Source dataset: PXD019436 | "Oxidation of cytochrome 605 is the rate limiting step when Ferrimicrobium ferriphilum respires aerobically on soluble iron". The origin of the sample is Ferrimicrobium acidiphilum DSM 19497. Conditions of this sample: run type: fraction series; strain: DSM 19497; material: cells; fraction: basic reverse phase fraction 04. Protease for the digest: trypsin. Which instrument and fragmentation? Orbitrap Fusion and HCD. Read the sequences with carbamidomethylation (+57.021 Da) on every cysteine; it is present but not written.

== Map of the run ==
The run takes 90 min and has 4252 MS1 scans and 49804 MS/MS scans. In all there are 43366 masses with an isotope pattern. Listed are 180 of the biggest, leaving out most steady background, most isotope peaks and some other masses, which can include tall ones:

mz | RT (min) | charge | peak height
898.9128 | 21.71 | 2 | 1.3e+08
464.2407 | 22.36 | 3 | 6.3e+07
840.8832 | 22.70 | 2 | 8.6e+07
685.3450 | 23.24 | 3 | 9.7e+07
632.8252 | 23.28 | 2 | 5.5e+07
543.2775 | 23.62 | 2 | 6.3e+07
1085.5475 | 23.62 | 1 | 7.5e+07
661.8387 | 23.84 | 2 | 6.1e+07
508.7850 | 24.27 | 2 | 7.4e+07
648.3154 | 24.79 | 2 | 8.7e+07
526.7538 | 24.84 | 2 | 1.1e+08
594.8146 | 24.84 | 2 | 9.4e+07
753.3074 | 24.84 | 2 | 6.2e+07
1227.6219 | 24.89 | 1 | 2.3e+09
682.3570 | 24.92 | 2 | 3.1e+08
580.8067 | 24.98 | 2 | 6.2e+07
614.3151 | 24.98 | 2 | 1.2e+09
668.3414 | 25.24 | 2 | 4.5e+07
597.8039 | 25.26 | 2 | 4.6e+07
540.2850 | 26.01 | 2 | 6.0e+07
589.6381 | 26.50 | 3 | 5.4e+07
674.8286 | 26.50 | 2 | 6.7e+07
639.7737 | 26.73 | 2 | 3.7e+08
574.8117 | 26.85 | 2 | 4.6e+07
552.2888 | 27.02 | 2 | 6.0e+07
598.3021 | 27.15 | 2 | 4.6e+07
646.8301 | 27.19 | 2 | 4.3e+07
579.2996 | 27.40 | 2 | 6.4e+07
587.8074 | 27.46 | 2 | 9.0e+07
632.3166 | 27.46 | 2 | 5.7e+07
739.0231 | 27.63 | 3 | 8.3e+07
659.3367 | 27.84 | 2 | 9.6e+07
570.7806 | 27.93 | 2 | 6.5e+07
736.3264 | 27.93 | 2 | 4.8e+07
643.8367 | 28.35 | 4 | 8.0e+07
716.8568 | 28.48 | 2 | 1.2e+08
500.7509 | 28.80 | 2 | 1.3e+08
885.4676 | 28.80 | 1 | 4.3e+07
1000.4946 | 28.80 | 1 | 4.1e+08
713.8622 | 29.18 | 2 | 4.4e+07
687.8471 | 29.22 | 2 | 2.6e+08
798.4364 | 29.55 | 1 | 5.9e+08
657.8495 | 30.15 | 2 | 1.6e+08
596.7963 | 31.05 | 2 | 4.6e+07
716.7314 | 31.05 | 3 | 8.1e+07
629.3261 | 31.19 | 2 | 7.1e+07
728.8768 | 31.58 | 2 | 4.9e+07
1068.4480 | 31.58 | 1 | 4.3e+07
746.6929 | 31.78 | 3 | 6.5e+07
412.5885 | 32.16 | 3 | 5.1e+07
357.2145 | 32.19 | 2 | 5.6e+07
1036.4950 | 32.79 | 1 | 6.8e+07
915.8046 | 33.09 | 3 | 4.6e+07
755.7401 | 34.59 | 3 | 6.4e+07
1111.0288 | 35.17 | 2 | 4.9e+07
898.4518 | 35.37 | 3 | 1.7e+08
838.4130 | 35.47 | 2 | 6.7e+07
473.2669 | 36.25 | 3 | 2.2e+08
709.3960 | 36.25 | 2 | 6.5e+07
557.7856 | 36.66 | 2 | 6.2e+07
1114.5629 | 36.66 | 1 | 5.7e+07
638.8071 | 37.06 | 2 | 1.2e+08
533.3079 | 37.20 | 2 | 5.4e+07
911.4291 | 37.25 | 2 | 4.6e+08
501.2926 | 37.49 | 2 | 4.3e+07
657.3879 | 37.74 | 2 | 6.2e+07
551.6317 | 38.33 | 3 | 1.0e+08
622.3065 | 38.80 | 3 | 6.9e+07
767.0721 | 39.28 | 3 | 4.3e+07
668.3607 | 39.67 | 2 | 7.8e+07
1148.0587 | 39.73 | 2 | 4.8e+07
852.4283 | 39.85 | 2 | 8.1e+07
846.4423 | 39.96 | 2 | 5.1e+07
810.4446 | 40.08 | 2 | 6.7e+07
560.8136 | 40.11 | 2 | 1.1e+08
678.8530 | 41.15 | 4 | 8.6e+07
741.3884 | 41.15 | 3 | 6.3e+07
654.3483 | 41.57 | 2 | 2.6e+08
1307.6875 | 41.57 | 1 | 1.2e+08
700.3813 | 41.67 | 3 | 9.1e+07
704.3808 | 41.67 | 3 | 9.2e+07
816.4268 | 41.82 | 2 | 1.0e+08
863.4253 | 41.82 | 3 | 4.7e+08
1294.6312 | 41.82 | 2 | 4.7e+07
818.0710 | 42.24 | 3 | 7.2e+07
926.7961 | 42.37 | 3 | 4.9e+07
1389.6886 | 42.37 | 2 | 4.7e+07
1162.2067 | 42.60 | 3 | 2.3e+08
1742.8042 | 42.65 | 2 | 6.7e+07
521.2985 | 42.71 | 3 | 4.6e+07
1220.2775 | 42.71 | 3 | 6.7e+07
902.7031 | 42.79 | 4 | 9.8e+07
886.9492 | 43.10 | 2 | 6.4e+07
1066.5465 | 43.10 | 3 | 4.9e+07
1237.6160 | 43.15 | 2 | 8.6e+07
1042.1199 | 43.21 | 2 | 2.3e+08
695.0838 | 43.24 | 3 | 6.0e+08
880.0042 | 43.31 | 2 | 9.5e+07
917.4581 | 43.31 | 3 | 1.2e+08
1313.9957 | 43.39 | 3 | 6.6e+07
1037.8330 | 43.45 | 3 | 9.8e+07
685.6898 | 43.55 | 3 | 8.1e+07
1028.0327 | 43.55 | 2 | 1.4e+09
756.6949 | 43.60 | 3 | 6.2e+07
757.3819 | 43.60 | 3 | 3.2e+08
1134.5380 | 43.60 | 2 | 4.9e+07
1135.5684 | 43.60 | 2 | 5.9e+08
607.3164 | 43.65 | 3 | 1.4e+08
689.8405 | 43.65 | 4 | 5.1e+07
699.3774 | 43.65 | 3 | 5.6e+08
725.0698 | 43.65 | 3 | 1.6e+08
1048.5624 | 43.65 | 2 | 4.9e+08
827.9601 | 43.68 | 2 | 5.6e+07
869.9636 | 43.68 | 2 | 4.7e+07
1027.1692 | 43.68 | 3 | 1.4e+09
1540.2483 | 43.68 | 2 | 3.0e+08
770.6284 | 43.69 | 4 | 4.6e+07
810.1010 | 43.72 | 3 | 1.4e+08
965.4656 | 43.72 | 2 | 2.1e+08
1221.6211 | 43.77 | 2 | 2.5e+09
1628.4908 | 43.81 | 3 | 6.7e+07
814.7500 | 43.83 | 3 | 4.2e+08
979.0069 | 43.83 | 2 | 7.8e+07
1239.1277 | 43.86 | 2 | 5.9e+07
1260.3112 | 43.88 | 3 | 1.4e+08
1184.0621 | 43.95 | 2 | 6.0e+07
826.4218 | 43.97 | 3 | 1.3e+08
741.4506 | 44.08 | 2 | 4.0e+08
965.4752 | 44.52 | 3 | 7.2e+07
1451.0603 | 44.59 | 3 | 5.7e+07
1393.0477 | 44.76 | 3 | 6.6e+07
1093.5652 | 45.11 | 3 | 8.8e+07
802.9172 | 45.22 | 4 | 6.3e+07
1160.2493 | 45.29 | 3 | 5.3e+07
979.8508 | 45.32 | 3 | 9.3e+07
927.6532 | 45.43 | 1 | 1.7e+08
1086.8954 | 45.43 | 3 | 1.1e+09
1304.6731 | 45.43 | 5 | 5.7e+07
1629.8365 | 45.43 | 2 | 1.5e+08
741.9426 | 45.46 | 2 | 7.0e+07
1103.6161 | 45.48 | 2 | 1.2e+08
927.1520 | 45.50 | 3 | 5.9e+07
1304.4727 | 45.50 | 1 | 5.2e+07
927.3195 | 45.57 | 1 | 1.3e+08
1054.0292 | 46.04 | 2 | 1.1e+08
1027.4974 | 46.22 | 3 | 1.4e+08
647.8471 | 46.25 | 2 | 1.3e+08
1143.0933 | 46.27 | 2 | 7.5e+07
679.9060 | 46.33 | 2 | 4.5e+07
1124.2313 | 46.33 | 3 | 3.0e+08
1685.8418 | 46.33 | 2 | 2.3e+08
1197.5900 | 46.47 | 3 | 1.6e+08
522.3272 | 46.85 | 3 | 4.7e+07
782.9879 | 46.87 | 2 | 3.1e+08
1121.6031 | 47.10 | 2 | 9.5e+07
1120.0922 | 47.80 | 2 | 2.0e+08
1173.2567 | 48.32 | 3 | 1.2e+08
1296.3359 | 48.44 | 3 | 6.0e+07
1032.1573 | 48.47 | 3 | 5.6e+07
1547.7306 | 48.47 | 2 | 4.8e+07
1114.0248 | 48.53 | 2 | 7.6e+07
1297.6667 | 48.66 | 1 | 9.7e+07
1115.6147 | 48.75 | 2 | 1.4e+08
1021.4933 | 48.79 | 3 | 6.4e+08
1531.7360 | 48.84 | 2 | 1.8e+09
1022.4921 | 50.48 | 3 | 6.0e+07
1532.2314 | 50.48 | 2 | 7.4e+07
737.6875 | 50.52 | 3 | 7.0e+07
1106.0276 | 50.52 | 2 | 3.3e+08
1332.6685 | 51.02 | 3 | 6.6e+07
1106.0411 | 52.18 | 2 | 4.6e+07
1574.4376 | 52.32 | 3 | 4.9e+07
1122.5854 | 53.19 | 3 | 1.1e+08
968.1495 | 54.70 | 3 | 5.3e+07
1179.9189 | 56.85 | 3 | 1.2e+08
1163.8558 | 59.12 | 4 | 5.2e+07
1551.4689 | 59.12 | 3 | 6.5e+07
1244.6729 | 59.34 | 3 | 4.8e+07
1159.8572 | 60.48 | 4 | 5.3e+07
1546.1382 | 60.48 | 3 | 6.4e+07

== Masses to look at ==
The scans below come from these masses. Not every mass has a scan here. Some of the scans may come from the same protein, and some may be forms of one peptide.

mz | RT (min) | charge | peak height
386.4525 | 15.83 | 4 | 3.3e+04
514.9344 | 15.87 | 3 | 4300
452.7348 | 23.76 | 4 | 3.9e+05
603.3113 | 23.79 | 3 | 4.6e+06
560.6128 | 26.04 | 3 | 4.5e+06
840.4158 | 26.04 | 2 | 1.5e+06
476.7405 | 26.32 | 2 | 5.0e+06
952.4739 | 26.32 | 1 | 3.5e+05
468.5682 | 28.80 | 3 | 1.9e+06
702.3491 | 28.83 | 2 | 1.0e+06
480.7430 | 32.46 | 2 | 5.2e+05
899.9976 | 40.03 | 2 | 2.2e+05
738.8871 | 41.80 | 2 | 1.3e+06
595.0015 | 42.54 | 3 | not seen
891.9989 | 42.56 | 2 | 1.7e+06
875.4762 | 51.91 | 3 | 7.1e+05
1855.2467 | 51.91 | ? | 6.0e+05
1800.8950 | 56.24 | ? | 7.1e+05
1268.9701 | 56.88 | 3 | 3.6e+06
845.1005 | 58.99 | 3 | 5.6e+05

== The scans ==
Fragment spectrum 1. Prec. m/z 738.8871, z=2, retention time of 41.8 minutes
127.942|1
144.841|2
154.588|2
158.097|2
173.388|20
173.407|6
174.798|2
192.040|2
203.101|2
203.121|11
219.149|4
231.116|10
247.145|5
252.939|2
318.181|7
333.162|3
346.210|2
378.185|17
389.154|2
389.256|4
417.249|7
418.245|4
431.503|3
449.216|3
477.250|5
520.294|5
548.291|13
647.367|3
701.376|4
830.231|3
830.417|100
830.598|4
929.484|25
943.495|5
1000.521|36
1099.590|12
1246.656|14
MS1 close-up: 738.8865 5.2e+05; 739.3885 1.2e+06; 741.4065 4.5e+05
Ion assignments: {"y7": 830.417, "y9": 1000.521, "y8": 929.484, "b3": 378.185, "y11": 1246.656, "b5": 548.291, "y10": 1099.590, "a2": 203.121, "b2": 231.116, "internal VFVA": 417.249, "internal FVA": 318.181, "b4": 477.250, "internal VF": 247.145, "a5": 520.294, "internal VF-CO": 219.149, "y4": 418.245, "internal VFV": 346.210}
Candidate sequences:
* MVFVAVPWEATAR [secure]
Protein: NADP oxidoreductase coenzyme F420-dependent (FEAC_02600, A0A0D8FX97)

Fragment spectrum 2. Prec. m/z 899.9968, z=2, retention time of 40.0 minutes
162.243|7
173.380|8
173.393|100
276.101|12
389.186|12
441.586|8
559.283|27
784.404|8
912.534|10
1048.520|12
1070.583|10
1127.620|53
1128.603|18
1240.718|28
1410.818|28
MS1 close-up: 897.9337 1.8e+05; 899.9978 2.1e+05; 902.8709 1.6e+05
Ion assignments: {"y13": 1127.620, "y16": 1410.818, "y14": 1240.718, "b5": 559.283, "b2": 276.101, "b3": 389.186, "y10": 912.534, "y12": 1070.583}
Candidate sequences:
* M(+15.99)QIGILGGTGPLGSALAAR [probable]
Protein: NADP oxidoreductase coenzyme F420-dependent (FEAC_02600, A0A0D8FX97)

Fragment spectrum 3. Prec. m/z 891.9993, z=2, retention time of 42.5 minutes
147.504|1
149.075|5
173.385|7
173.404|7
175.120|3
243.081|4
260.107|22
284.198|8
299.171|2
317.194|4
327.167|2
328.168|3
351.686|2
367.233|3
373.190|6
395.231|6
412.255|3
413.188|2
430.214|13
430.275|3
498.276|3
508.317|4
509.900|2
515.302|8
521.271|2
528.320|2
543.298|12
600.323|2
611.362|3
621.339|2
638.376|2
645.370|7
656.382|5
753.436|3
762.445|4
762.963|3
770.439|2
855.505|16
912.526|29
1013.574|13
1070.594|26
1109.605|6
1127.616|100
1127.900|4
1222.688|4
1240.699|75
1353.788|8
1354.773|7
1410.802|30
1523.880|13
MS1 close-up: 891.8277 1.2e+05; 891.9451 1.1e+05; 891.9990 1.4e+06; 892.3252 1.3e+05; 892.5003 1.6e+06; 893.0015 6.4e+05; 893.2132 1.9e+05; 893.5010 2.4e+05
Relative to scan 2, the neutral mass is about 16.00 Da lighter. Recurring here: scan 2's y10, y12, y13, y14 and y16. Moved by the same mass: that scan's b2 to 260.107, b3 to 373.190, b5 to 543.298.
Ion assignments: {"y13": 1127.616, "y14": 1240.699, "y16": 1410.802, "y10": 912.526, "y12": 1070.594, "b2": 260.107, "y9": 855.505, "y17": 1523.880, "y11": 1013.574, "b4": 430.214, "b5": 543.298, "y15": 1353.788, "a5": 515.302, "internal IGI": 284.198, "y7": 645.370, "b3": 373.190, "y13-H2O": 1109.605, "b6": 656.382, "y14-H2O": 1222.688, "y17++": 762.445, "b2-NH3": 243.081, "y3": 317.194, "y4": 430.275, "y17-H2O++": 753.436, "internal QIGI": 412.255, "y1": 175.120, "y11-H2O++": 498.276, "b4-NH3": 413.188, "internal QIG": 299.171, "b6-H2O": 638.376}
Candidate sequences:
* MQIGILGGTGPLGSALAAR [secure]
Protein: NADP oxidoreductase coenzyme F420-dependent (FEAC_02600, A0A0D8FX97)

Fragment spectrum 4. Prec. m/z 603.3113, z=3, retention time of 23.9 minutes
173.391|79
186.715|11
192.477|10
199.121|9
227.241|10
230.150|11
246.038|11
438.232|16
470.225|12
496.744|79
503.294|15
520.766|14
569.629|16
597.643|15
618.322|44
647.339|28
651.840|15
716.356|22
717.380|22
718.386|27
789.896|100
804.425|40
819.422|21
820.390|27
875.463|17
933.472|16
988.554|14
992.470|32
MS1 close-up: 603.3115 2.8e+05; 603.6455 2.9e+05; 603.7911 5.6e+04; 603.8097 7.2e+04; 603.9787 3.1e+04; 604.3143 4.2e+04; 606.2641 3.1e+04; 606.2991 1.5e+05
Ion assignments: {"y14++": 789.896, "y5": 618.322, "y7": 804.425, "b7": 820.390, "y6": 717.380, "y13++": 716.356, "y8": 875.463, "y8++": 438.232, "y15+++": 569.629, "b8": 933.472, "y4": 503.294, "y12++": 651.840, "parent-NH3+++": 597.643, "y9": 988.554, "b2": 230.150}
Candidate sequences:
* TKFEQGELASVDAERK [secure]
Protein: NADH:ubiquinone reductase (non-electrogenic) (FEAC_06080, A0A0D8FW41)

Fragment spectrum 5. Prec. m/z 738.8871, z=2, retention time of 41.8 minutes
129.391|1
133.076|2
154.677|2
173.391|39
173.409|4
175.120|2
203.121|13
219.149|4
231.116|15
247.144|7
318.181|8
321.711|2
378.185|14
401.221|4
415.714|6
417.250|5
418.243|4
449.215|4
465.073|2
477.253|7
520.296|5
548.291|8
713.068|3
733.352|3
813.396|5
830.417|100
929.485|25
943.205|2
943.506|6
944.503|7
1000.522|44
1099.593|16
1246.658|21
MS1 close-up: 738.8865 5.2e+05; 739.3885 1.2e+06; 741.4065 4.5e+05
The same precursor as scan 1 and at about the same time. Shared peaks include that scan's b4, b5, y4, y7, y8, y9, y10 and y11.
Ion assignments: {"y7": 830.417, "y9": 1000.522, "y8": 929.485, "y11": 1246.658, "y10": 1099.593, "b2": 231.116, "b3": 378.185, "a2": 203.121, "b5": 548.291, "internal FVA": 318.181, "internal VF": 247.144, "b4": 477.253, "y7++": 415.714, "y7-NH3": 813.396, "a5": 520.296, "internal VFVA": 417.250, "internal VF-CO": 219.149, "y4": 418.243, "y1": 175.120}
Candidate sequences:
* MVFVAVPWEATAR [secure]
Protein: NADP oxidoreductase coenzyme F420-dependent (FEAC_02600, A0A0D8FX97)

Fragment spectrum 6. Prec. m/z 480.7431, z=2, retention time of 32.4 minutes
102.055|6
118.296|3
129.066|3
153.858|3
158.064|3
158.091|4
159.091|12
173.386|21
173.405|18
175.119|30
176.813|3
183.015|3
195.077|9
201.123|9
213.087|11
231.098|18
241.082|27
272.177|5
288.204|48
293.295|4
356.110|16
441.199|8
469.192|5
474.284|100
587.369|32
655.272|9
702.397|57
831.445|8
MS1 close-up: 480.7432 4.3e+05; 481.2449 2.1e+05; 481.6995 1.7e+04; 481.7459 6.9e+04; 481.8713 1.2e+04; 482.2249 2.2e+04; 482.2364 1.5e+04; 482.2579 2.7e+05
Ion assignments: {"y3": 474.284, "y5": 702.397, "y2": 288.204, "y4": 587.369, "y1": 175.119, "b2-H2O": 241.082, "a2": 231.098, "b3-H2O": 356.110, "imm. W": 159.091, "b5-H2O": 655.272, "y6": 831.445, "a1": 102.055, "b4-H2O": 469.192, "y1-NH3": 158.091}
Candidate sequences:
* EEDLWIR [secure]
Protein: 2-oxoisovalerate dehydrogenase subunit alpha (bkdA, A0A0D8FVA3)

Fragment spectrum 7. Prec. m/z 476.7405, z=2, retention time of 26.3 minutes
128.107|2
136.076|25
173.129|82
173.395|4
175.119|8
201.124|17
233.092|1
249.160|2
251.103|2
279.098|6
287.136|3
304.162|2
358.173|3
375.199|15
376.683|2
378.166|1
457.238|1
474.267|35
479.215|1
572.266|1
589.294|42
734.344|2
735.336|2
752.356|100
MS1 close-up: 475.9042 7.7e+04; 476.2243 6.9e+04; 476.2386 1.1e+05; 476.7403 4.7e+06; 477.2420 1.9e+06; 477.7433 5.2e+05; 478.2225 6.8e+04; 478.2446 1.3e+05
Ion assignments: {"y6": 752.356, "a2": 173.129, "y5": 589.294, "y4": 474.267, "imm. Y": 136.076, "b2": 201.124, "y3": 375.199, "y1": 175.119, "internal YD": 279.098, "y3-NH3": 358.173, "y2-NH3": 287.136, "internal YD-CO": 251.103, "y6-NH3": 735.336, "y2": 304.162, "y6++": 376.683, "y6-H2O": 734.344, "internal YDV": 378.166, "y5-NH3": 572.266, "b4": 479.215, "y4-NH3": 457.238}
Candidate sequences:
* SLYDVAER [secure]
Protein: Uncharacterized protein (FEAC_02160, A0A0D8FY12)

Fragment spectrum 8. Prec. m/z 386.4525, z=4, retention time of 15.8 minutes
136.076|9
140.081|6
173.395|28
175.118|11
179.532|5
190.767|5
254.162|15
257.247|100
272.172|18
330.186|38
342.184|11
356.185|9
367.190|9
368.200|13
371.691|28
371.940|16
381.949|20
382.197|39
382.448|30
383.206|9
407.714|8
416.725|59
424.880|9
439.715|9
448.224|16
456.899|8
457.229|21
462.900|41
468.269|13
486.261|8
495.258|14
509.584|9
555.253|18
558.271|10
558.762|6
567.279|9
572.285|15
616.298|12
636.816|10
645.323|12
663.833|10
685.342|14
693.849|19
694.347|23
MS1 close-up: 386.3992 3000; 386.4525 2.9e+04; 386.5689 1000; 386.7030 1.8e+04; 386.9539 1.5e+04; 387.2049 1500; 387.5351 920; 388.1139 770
Ion assignments: {"y7++": 416.725, "y12+++": 462.900, "parent-NH3++++": 382.197, "y8+++": 330.186, "parent-NH3++++ M+1": 382.448, "y12++ M+1": 694.347, "parent-H2O++++": 381.949, "y12++": 693.849, "b5": 555.253, "y2": 272.172, "b8++": 448.224, "y10-NH3++": 572.285, "b2": 254.162, "y12-NH3++": 685.342, "y6++": 368.200, "y4-NH3": 468.269, "y11++": 645.323, "y1": 175.118, "y11-NH3++": 636.816, "b10++": 558.271, "imm. Y": 136.076, "b3": 383.206, "b8-NH3++": 439.715, "b6++": 356.185, "y8-NH3++": 486.261, "b12+++": 456.899}
Candidate sequences:
* RPEGDRPSYGRPR [secure]
Protein: Uncharacterized protein (FEAC_02160, A0A0D8FY12)

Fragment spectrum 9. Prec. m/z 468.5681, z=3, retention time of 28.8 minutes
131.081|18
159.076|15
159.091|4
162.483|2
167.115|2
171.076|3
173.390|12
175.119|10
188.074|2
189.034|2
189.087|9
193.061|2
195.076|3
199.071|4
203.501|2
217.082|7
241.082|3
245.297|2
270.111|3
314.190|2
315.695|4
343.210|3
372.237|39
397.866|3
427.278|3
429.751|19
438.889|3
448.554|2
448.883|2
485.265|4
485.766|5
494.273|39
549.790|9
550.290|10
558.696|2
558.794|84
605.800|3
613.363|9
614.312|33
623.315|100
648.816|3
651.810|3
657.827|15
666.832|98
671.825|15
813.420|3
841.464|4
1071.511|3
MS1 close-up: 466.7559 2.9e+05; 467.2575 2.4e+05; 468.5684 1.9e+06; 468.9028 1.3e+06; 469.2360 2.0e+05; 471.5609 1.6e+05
Ion assignments: {"y9++": 623.315, "y10++": 666.832, "y8++": 558.794, "y5++": 372.237, "y7++": 494.273, "y9-H2O++": 614.312, "y6++": 429.751, "a2": 131.081, "y10-H2O++": 657.827, "b2": 159.076, "y8-H2O++ M+1": 550.290, "y1": 175.119, "y8-H2O++": 549.790, "internal SE-CO": 189.087, "y4-NH3": 613.363, "internal SE": 217.082, "y7-H2O++ M+1": 485.766, "y6-NH3": 841.464, "y4++": 315.695, "internal SE-H2O": 199.071, "imm. W": 159.091, "y7-H2O++": 485.265, "b3-H2O": 270.111, "y3-NH3": 427.278, "y2-NH3": 314.190}
Candidate sequences:
* ASEEEDLWIRR [secure]
Protein: 2-oxoisovalerate dehydrogenase subunit alpha (bkdA, A0A0D8FVA3)

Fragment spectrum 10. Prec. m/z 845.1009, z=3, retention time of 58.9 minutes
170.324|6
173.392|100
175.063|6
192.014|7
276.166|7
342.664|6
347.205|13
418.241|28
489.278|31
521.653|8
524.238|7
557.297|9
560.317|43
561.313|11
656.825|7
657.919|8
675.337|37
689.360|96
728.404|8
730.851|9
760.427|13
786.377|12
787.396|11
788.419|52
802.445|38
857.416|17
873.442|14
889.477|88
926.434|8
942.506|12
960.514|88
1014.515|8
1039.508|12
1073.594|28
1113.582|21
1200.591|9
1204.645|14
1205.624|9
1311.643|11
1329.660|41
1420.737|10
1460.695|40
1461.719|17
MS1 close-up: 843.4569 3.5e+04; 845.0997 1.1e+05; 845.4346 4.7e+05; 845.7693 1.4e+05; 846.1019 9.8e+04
Ion assignments: {"y7": 689.360, "y10": 960.514, "y9": 889.477, "b7": 788.419, "y6": 560.317, "b12": 1329.660, "b13": 1460.695, "y8": 802.445, "b6": 675.337, "b4": 489.278, "y4": 418.241, "y11": 1073.594, "b10": 1113.582, "y17++": 873.442, "y12": 1204.645, "y3": 347.205, "a7": 760.427, "y10-H2O": 942.506, "b12-H2O": 1311.643, "b9": 1014.515, "y2": 276.166}
Candidate sequences:
* LIDFGELPEVSEMIASLEAAAATR [secure]
Protein: Colanic acid/biofilm transcriptional regulator (FEAC_12430, A0A0D8FVD7)

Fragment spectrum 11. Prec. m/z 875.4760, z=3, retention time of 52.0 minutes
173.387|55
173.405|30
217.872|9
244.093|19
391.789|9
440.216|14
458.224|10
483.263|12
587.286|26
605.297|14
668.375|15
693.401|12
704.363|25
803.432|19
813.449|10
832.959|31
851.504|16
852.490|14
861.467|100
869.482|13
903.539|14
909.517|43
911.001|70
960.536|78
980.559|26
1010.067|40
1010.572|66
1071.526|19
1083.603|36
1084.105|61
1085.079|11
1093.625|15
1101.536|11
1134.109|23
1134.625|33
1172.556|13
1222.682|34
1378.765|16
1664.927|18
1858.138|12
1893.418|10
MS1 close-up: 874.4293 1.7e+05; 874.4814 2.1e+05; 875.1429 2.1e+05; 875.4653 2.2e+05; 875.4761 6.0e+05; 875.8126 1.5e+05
Ion assignments: {"y19++": 861.467, "y21++": 960.536, "y20++": 911.001, "y22++ M+1": 1010.572, "y23++ M+1": 1084.105, "y9": 909.517, "y22++": 1010.067, "y23++": 1083.603, "y12": 1222.682, "y18++": 832.959, "y10": 980.559, "b6-H2O": 587.286, "b7": 704.363, "y24++": 1134.109, "b8": 803.432, "b3": 244.093, "y18": 1664.927, "y14": 1378.765, "y6": 668.375, "y11": 1093.625, "b6": 605.297, "y8": 852.490, "b5-H2O": 440.216, "parent-NH3+++": 869.482, "b5": 458.224}
Candidate sequences:
* DGALTFVVVGGGATGVELAGAIAELAHK at M+1 [secure]
Protein: NADH:ubiquinone reductase (non-electrogenic) (FEAC_06080, A0A0D8FW41)

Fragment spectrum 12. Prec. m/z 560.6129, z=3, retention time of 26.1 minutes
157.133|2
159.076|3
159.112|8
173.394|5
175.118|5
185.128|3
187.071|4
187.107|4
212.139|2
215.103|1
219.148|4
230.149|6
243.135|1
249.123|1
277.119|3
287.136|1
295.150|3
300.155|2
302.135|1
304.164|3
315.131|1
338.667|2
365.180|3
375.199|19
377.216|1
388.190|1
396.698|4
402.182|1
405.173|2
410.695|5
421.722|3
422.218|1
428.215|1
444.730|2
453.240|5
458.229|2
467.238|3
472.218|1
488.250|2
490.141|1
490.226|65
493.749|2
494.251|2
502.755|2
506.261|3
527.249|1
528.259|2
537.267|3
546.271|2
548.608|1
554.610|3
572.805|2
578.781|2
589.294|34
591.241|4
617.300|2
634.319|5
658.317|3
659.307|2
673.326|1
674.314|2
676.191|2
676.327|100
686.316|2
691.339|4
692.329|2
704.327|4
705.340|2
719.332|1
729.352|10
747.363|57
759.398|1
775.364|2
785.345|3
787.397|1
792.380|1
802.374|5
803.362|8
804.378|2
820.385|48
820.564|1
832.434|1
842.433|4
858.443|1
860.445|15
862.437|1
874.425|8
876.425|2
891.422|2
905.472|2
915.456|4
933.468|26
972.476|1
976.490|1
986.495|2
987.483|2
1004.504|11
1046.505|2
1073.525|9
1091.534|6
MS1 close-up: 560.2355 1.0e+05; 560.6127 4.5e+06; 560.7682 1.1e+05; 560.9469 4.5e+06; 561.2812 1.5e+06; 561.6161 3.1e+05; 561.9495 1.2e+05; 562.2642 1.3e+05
Relative to scan 4, the neutral mass is about 128.10 Da lighter. The peaks in common include scan 4's b2, b7 and b8. Moved by the same mass: scan 4's y4 to 375.199 (y3 here), y5 to 490.226 (y4 here), y6 to 589.294 (y5 here), y7 to 676.327 (y6 here), y8 to 747.363 (y7 here).
Ion assignments: {"y6": 676.327, "y4": 490.226, "y7": 747.363, "b7": 820.385, "y5": 589.294, "b8": 933.468, "y3": 375.199, "y8": 860.445, "b9": 1004.504, "y7-H2O": 729.352, "b10-H2O": 1073.525, "b7-NH3": 803.362, "internal SV-CO": 159.112, "b10": 1091.534, "b2": 230.149, "b7-H2O": 802.374, "b7++": 410.695, "y1": 175.118, "b5": 634.319, "b6": 691.339, "b8-H2O": 915.456, "internal SV": 187.107, "y8-H2O": 842.433, "internal GE": 187.071, "b8++": 467.238, "b4": 506.261, "y6-H2O": 658.317, "y7-H2O++": 365.180, "b10-H2O++": 537.267, "internal AS": 159.076, "internal FE": 277.119, "internal LA": 185.128, "y8-H2O++": 421.722, "y5++": 295.150, "y2": 304.164, "parent-H2O+++": 554.610, "y10": 1046.505, "b6-NH3": 674.314, "a8": 905.472, "b10++": 546.271, "y6++": 338.667, "y6-NH3": 659.307, "b9++": 502.755, "internal GEL": 300.155, "b8-H2O++": 458.229, "b2-H2O": 212.139, "b9-H2O++ M+1": 494.251, "b9-H2O": 986.495, "internal LA-CO": 157.133, "b9-NH3": 987.483, "b4-H2O": 488.250, "y11-H2O++": 578.781, "b9-H2O++": 493.749, "b5-NH3": 617.300, "b6-H2O": 673.326, "internal SVD": 302.135, "internal EQG": 315.131, "b3": 377.216, "internal FE-CO": 249.123, "y4-H2O": 472.218, "internal QGEL": 428.215, "y8-NH3++": 422.218, "y2-NH3": 287.136, "internal VD": 215.103, "internal EL": 243.135, "b7-NH3++": 402.182}
Candidate sequences:
* TKFEQGELASVDAER [secure]
Protein: NADH:ubiquinone reductase (non-electrogenic) (FEAC_06080, A0A0D8FW41)

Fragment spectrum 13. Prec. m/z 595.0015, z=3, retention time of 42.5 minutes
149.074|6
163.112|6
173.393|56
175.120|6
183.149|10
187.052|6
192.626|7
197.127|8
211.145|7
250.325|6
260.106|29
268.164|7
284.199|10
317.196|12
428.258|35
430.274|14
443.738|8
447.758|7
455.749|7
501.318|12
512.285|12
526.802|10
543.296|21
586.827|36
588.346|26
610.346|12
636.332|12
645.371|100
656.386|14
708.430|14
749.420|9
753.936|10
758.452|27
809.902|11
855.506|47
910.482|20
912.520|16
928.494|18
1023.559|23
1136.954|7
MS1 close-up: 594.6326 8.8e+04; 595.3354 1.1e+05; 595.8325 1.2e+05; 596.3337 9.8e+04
The same neutral mass as scan 3, in a different charge state and at about the same time. Recurring here: that scan's b5, b6, y1, y3, y4, y7, y9 and y10.
Ion assignments: {"y7": 645.371, "y9": 855.506, "y9++": 428.258, "b2": 260.106, "y8": 758.452, "y6": 588.346, "b5": 543.296, "b10-H2O": 910.482, "b10": 928.494, "y10": 912.520, "y4": 430.274, "b6": 656.386, "y5": 501.318, "y3": 317.196, "y12-H2O++": 526.802, "internal IGI": 284.199, "internal PL-CO": 183.149, "y17-NH3++": 753.936, "internal GPL": 268.164, "internal PL": 211.145, "y10-H2O++": 447.758, "y1": 175.120}
Candidate sequences:
* MQIGILGGTGPLGSALAAR [secure]
Protein: NADP oxidoreductase coenzyme F420-dependent (FEAC_02600, A0A0D8FX97)

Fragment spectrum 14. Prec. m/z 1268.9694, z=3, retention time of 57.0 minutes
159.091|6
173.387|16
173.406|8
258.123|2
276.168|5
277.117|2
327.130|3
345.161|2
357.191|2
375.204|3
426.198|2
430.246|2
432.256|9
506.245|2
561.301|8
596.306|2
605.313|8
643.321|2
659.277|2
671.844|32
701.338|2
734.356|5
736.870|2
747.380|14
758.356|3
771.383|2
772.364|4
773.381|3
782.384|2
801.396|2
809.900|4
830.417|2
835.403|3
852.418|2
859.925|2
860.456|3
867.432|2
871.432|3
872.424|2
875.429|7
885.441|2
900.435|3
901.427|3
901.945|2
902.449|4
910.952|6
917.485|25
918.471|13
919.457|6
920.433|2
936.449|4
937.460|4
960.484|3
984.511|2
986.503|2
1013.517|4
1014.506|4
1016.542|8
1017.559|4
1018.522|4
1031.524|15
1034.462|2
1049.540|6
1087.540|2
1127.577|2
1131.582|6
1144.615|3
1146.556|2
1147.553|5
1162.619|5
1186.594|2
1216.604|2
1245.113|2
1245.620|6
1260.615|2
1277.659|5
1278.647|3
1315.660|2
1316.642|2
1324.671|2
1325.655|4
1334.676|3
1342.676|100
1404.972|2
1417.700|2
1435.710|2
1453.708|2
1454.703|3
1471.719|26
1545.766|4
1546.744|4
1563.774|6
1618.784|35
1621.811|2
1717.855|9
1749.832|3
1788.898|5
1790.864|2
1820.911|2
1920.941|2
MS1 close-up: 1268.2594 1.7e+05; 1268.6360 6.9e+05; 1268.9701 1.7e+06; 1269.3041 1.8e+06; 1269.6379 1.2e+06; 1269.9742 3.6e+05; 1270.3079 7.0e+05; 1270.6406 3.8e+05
Ion assignments: {"y7-NH3": 917.485, "y8-H2O": 1031.524, "y16-H2O++": 918.471, "y8": 1049.540, "b25++": 1245.620, "b15": 1563.774, "imm. W": 159.091, "y21-H2O++": 1147.553, "b15-H2O": 1545.766, "b15-NH3": 1546.744, "b8-NH3": 773.381, "b28++": 1435.710, "b22-H2O++": 1087.540, "b15++": 782.384, "y12++": 771.383, "b9-H2O": 885.441, "y9": 1186.594}
Candidate sequences:
* QGVIGTYAP(+15.99)FKGQEAAQMGAVAALNQHDWLVPTYR at M+1 [outside chance]
* QGVIGTYAPFKGQEAAQM(+15.99)GAVAALNQHDWLVPTYR at M+1 [outside chance]
Positional isomers that this scan does not fully resolve.
Protein: 2-oxoisovalerate dehydrogenase subunit alpha (bkdA, A0A0D8FVA3), if the peptide is right

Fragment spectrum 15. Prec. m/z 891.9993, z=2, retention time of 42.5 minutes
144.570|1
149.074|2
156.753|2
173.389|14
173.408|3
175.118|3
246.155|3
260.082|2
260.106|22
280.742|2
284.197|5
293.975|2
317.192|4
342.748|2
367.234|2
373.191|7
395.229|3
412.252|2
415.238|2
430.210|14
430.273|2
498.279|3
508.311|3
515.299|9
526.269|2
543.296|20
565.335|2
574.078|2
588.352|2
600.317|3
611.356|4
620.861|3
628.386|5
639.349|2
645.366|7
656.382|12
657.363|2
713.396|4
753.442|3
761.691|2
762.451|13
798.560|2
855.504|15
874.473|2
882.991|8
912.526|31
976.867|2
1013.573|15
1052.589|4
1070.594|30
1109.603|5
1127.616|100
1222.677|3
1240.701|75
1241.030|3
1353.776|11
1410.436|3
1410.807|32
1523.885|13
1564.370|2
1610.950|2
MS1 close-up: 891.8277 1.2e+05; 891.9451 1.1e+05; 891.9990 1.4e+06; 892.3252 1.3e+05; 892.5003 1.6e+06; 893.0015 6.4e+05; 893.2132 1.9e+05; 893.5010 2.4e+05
Same precursor as scan 3 and at about the same time. Recurring here: scan 3's y11, y12, y13, y14, y15, y16, y17 and y17++.
Ion assignments: {"y13": 1127.616, "y14": 1240.701, "y16": 1410.807, "y10": 912.526, "y12": 1070.594, "b2": 260.106, "b5": 543.296, "y9": 855.504, "y11": 1013.573, "b4": 430.210, "y17++": 762.451, "y17": 1523.885, "b6": 656.382, "y15": 1353.776, "a5": 515.299, "parent-H2O++": 882.991, "b3": 373.191, "y7": 645.366, "internal IGI": 284.197, "a6": 628.386, "y13-H2O": 1109.603, "b7": 713.396, "y3": 317.192, "y12-H2O": 1052.589, "y17-H2O++": 753.442, "y14-H2O": 1222.677, "y1": 175.118, "y14++": 620.861, "y11-H2O++": 498.279, "y2": 246.155, "internal QIGI": 412.252, "y4": 430.273, "b5-NH3": 526.269, "y6": 588.352, "b6-NH3": 639.349}
Candidate sequences:
* MQIGILGGTGPLGSALAAR [secure]
Protein: NADP oxidoreductase coenzyme F420-dependent (FEAC_02600, A0A0D8FX97)

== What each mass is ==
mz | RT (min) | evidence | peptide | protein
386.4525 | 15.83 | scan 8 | RPEGDRPSYGRPR | Uncharacterized protein (A0A0D8FY12)
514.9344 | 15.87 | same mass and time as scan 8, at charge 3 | RPEGDRPSYGRPR | Uncharacterized protein (A0A0D8FY12)
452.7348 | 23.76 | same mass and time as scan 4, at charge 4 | TKFEQGELASVDAERK | NADH:ubiquinone reductase (non-electrogenic) (A0A0D8FW41)
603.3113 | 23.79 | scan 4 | TKFEQGELASVDAERK | NADH:ubiquinone reductase (non-electrogenic) (A0A0D8FW41)
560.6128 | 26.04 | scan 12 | TKFEQGELASVDAER | NADH:ubiquinone reductase (non-electrogenic) (A0A0D8FW41)
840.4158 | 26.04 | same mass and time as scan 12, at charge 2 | TKFEQGELASVDAER | NADH:ubiquinone reductase (non-electrogenic) (A0A0D8FW41)
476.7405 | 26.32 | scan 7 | SLYDVAER | Uncharacterized protein (A0A0D8FY12)
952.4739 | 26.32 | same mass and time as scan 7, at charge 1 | SLYDVAER | Uncharacterized protein (A0A0D8FY12)
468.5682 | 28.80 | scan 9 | ASEEEDLWIRR | bkdA
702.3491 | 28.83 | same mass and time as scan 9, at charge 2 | ASEEEDLWIRR | bkdA
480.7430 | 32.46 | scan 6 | EEDLWIR | bkdA
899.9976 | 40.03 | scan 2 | M(+15.99)QIGILGGTGPLGSALAAR | NADP oxidoreductase coenzyme F420-dependent (A0A0D8FX97)
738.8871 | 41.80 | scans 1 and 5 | MVFVAVPWEATAR | NADP oxidoreductase coenzyme F420-dependent (A0A0D8FX97)
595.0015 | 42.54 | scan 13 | MQIGILGGTGPLGSALAAR | NADP oxidoreductase coenzyme F420-dependent (A0A0D8FX97)
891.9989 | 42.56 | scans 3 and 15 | MQIGILGGTGPLGSALAAR | NADP oxidoreductase coenzyme F420-dependent (A0A0D8FX97)
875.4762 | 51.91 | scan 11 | DGALTFVVVGGGATGVELAGAIAELAHK at M+1 | NADH:ubiquinone reductase (non-electrogenic) (A0A0D8FW41)
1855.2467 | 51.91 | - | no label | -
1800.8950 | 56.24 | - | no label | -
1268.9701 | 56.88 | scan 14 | QGVIGTYAP(+15.99)FKGQEAAQMGAVAALNQHDWLVPTYR at M+1 (only a guess) | bkdA, if the peptide is right
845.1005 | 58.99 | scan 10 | LIDFGELPEVSEMIASLEAAAATR | Colanic acid/biofilm transcriptional regulator (A0A0D8FVD7)

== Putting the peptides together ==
- Scans 1, 2, 3, 5, 13 and 15: 2 peptides of NADP oxidoreductase coenzyme F420-dependent (FEAC_02600, A0A0D8FX97). These scans cover residues 1-19 and 68-80 of its 219 residues.
- Scans 4, 11 and 12: 3 peptides of NADH:ubiquinone reductase (non-electrogenic) (FEAC_06080, A0A0D8FW41). These scans cover residues 90-105 and 170-197 of its 431 residues.
- Scans 6 and 9: 2 peptides of 2-oxoisovalerate dehydrogenase subunit alpha (bkdA, A0A0D8FVA3). These scans cover residues 268-278 of its 356 residues. Scan 14 may belong here too.
- Scans 7 and 8: 2 peptides of Uncharacterized protein (FEAC_02160, A0A0D8FY12). These scans cover residues 22-34 and 328-335 of its 340 residues.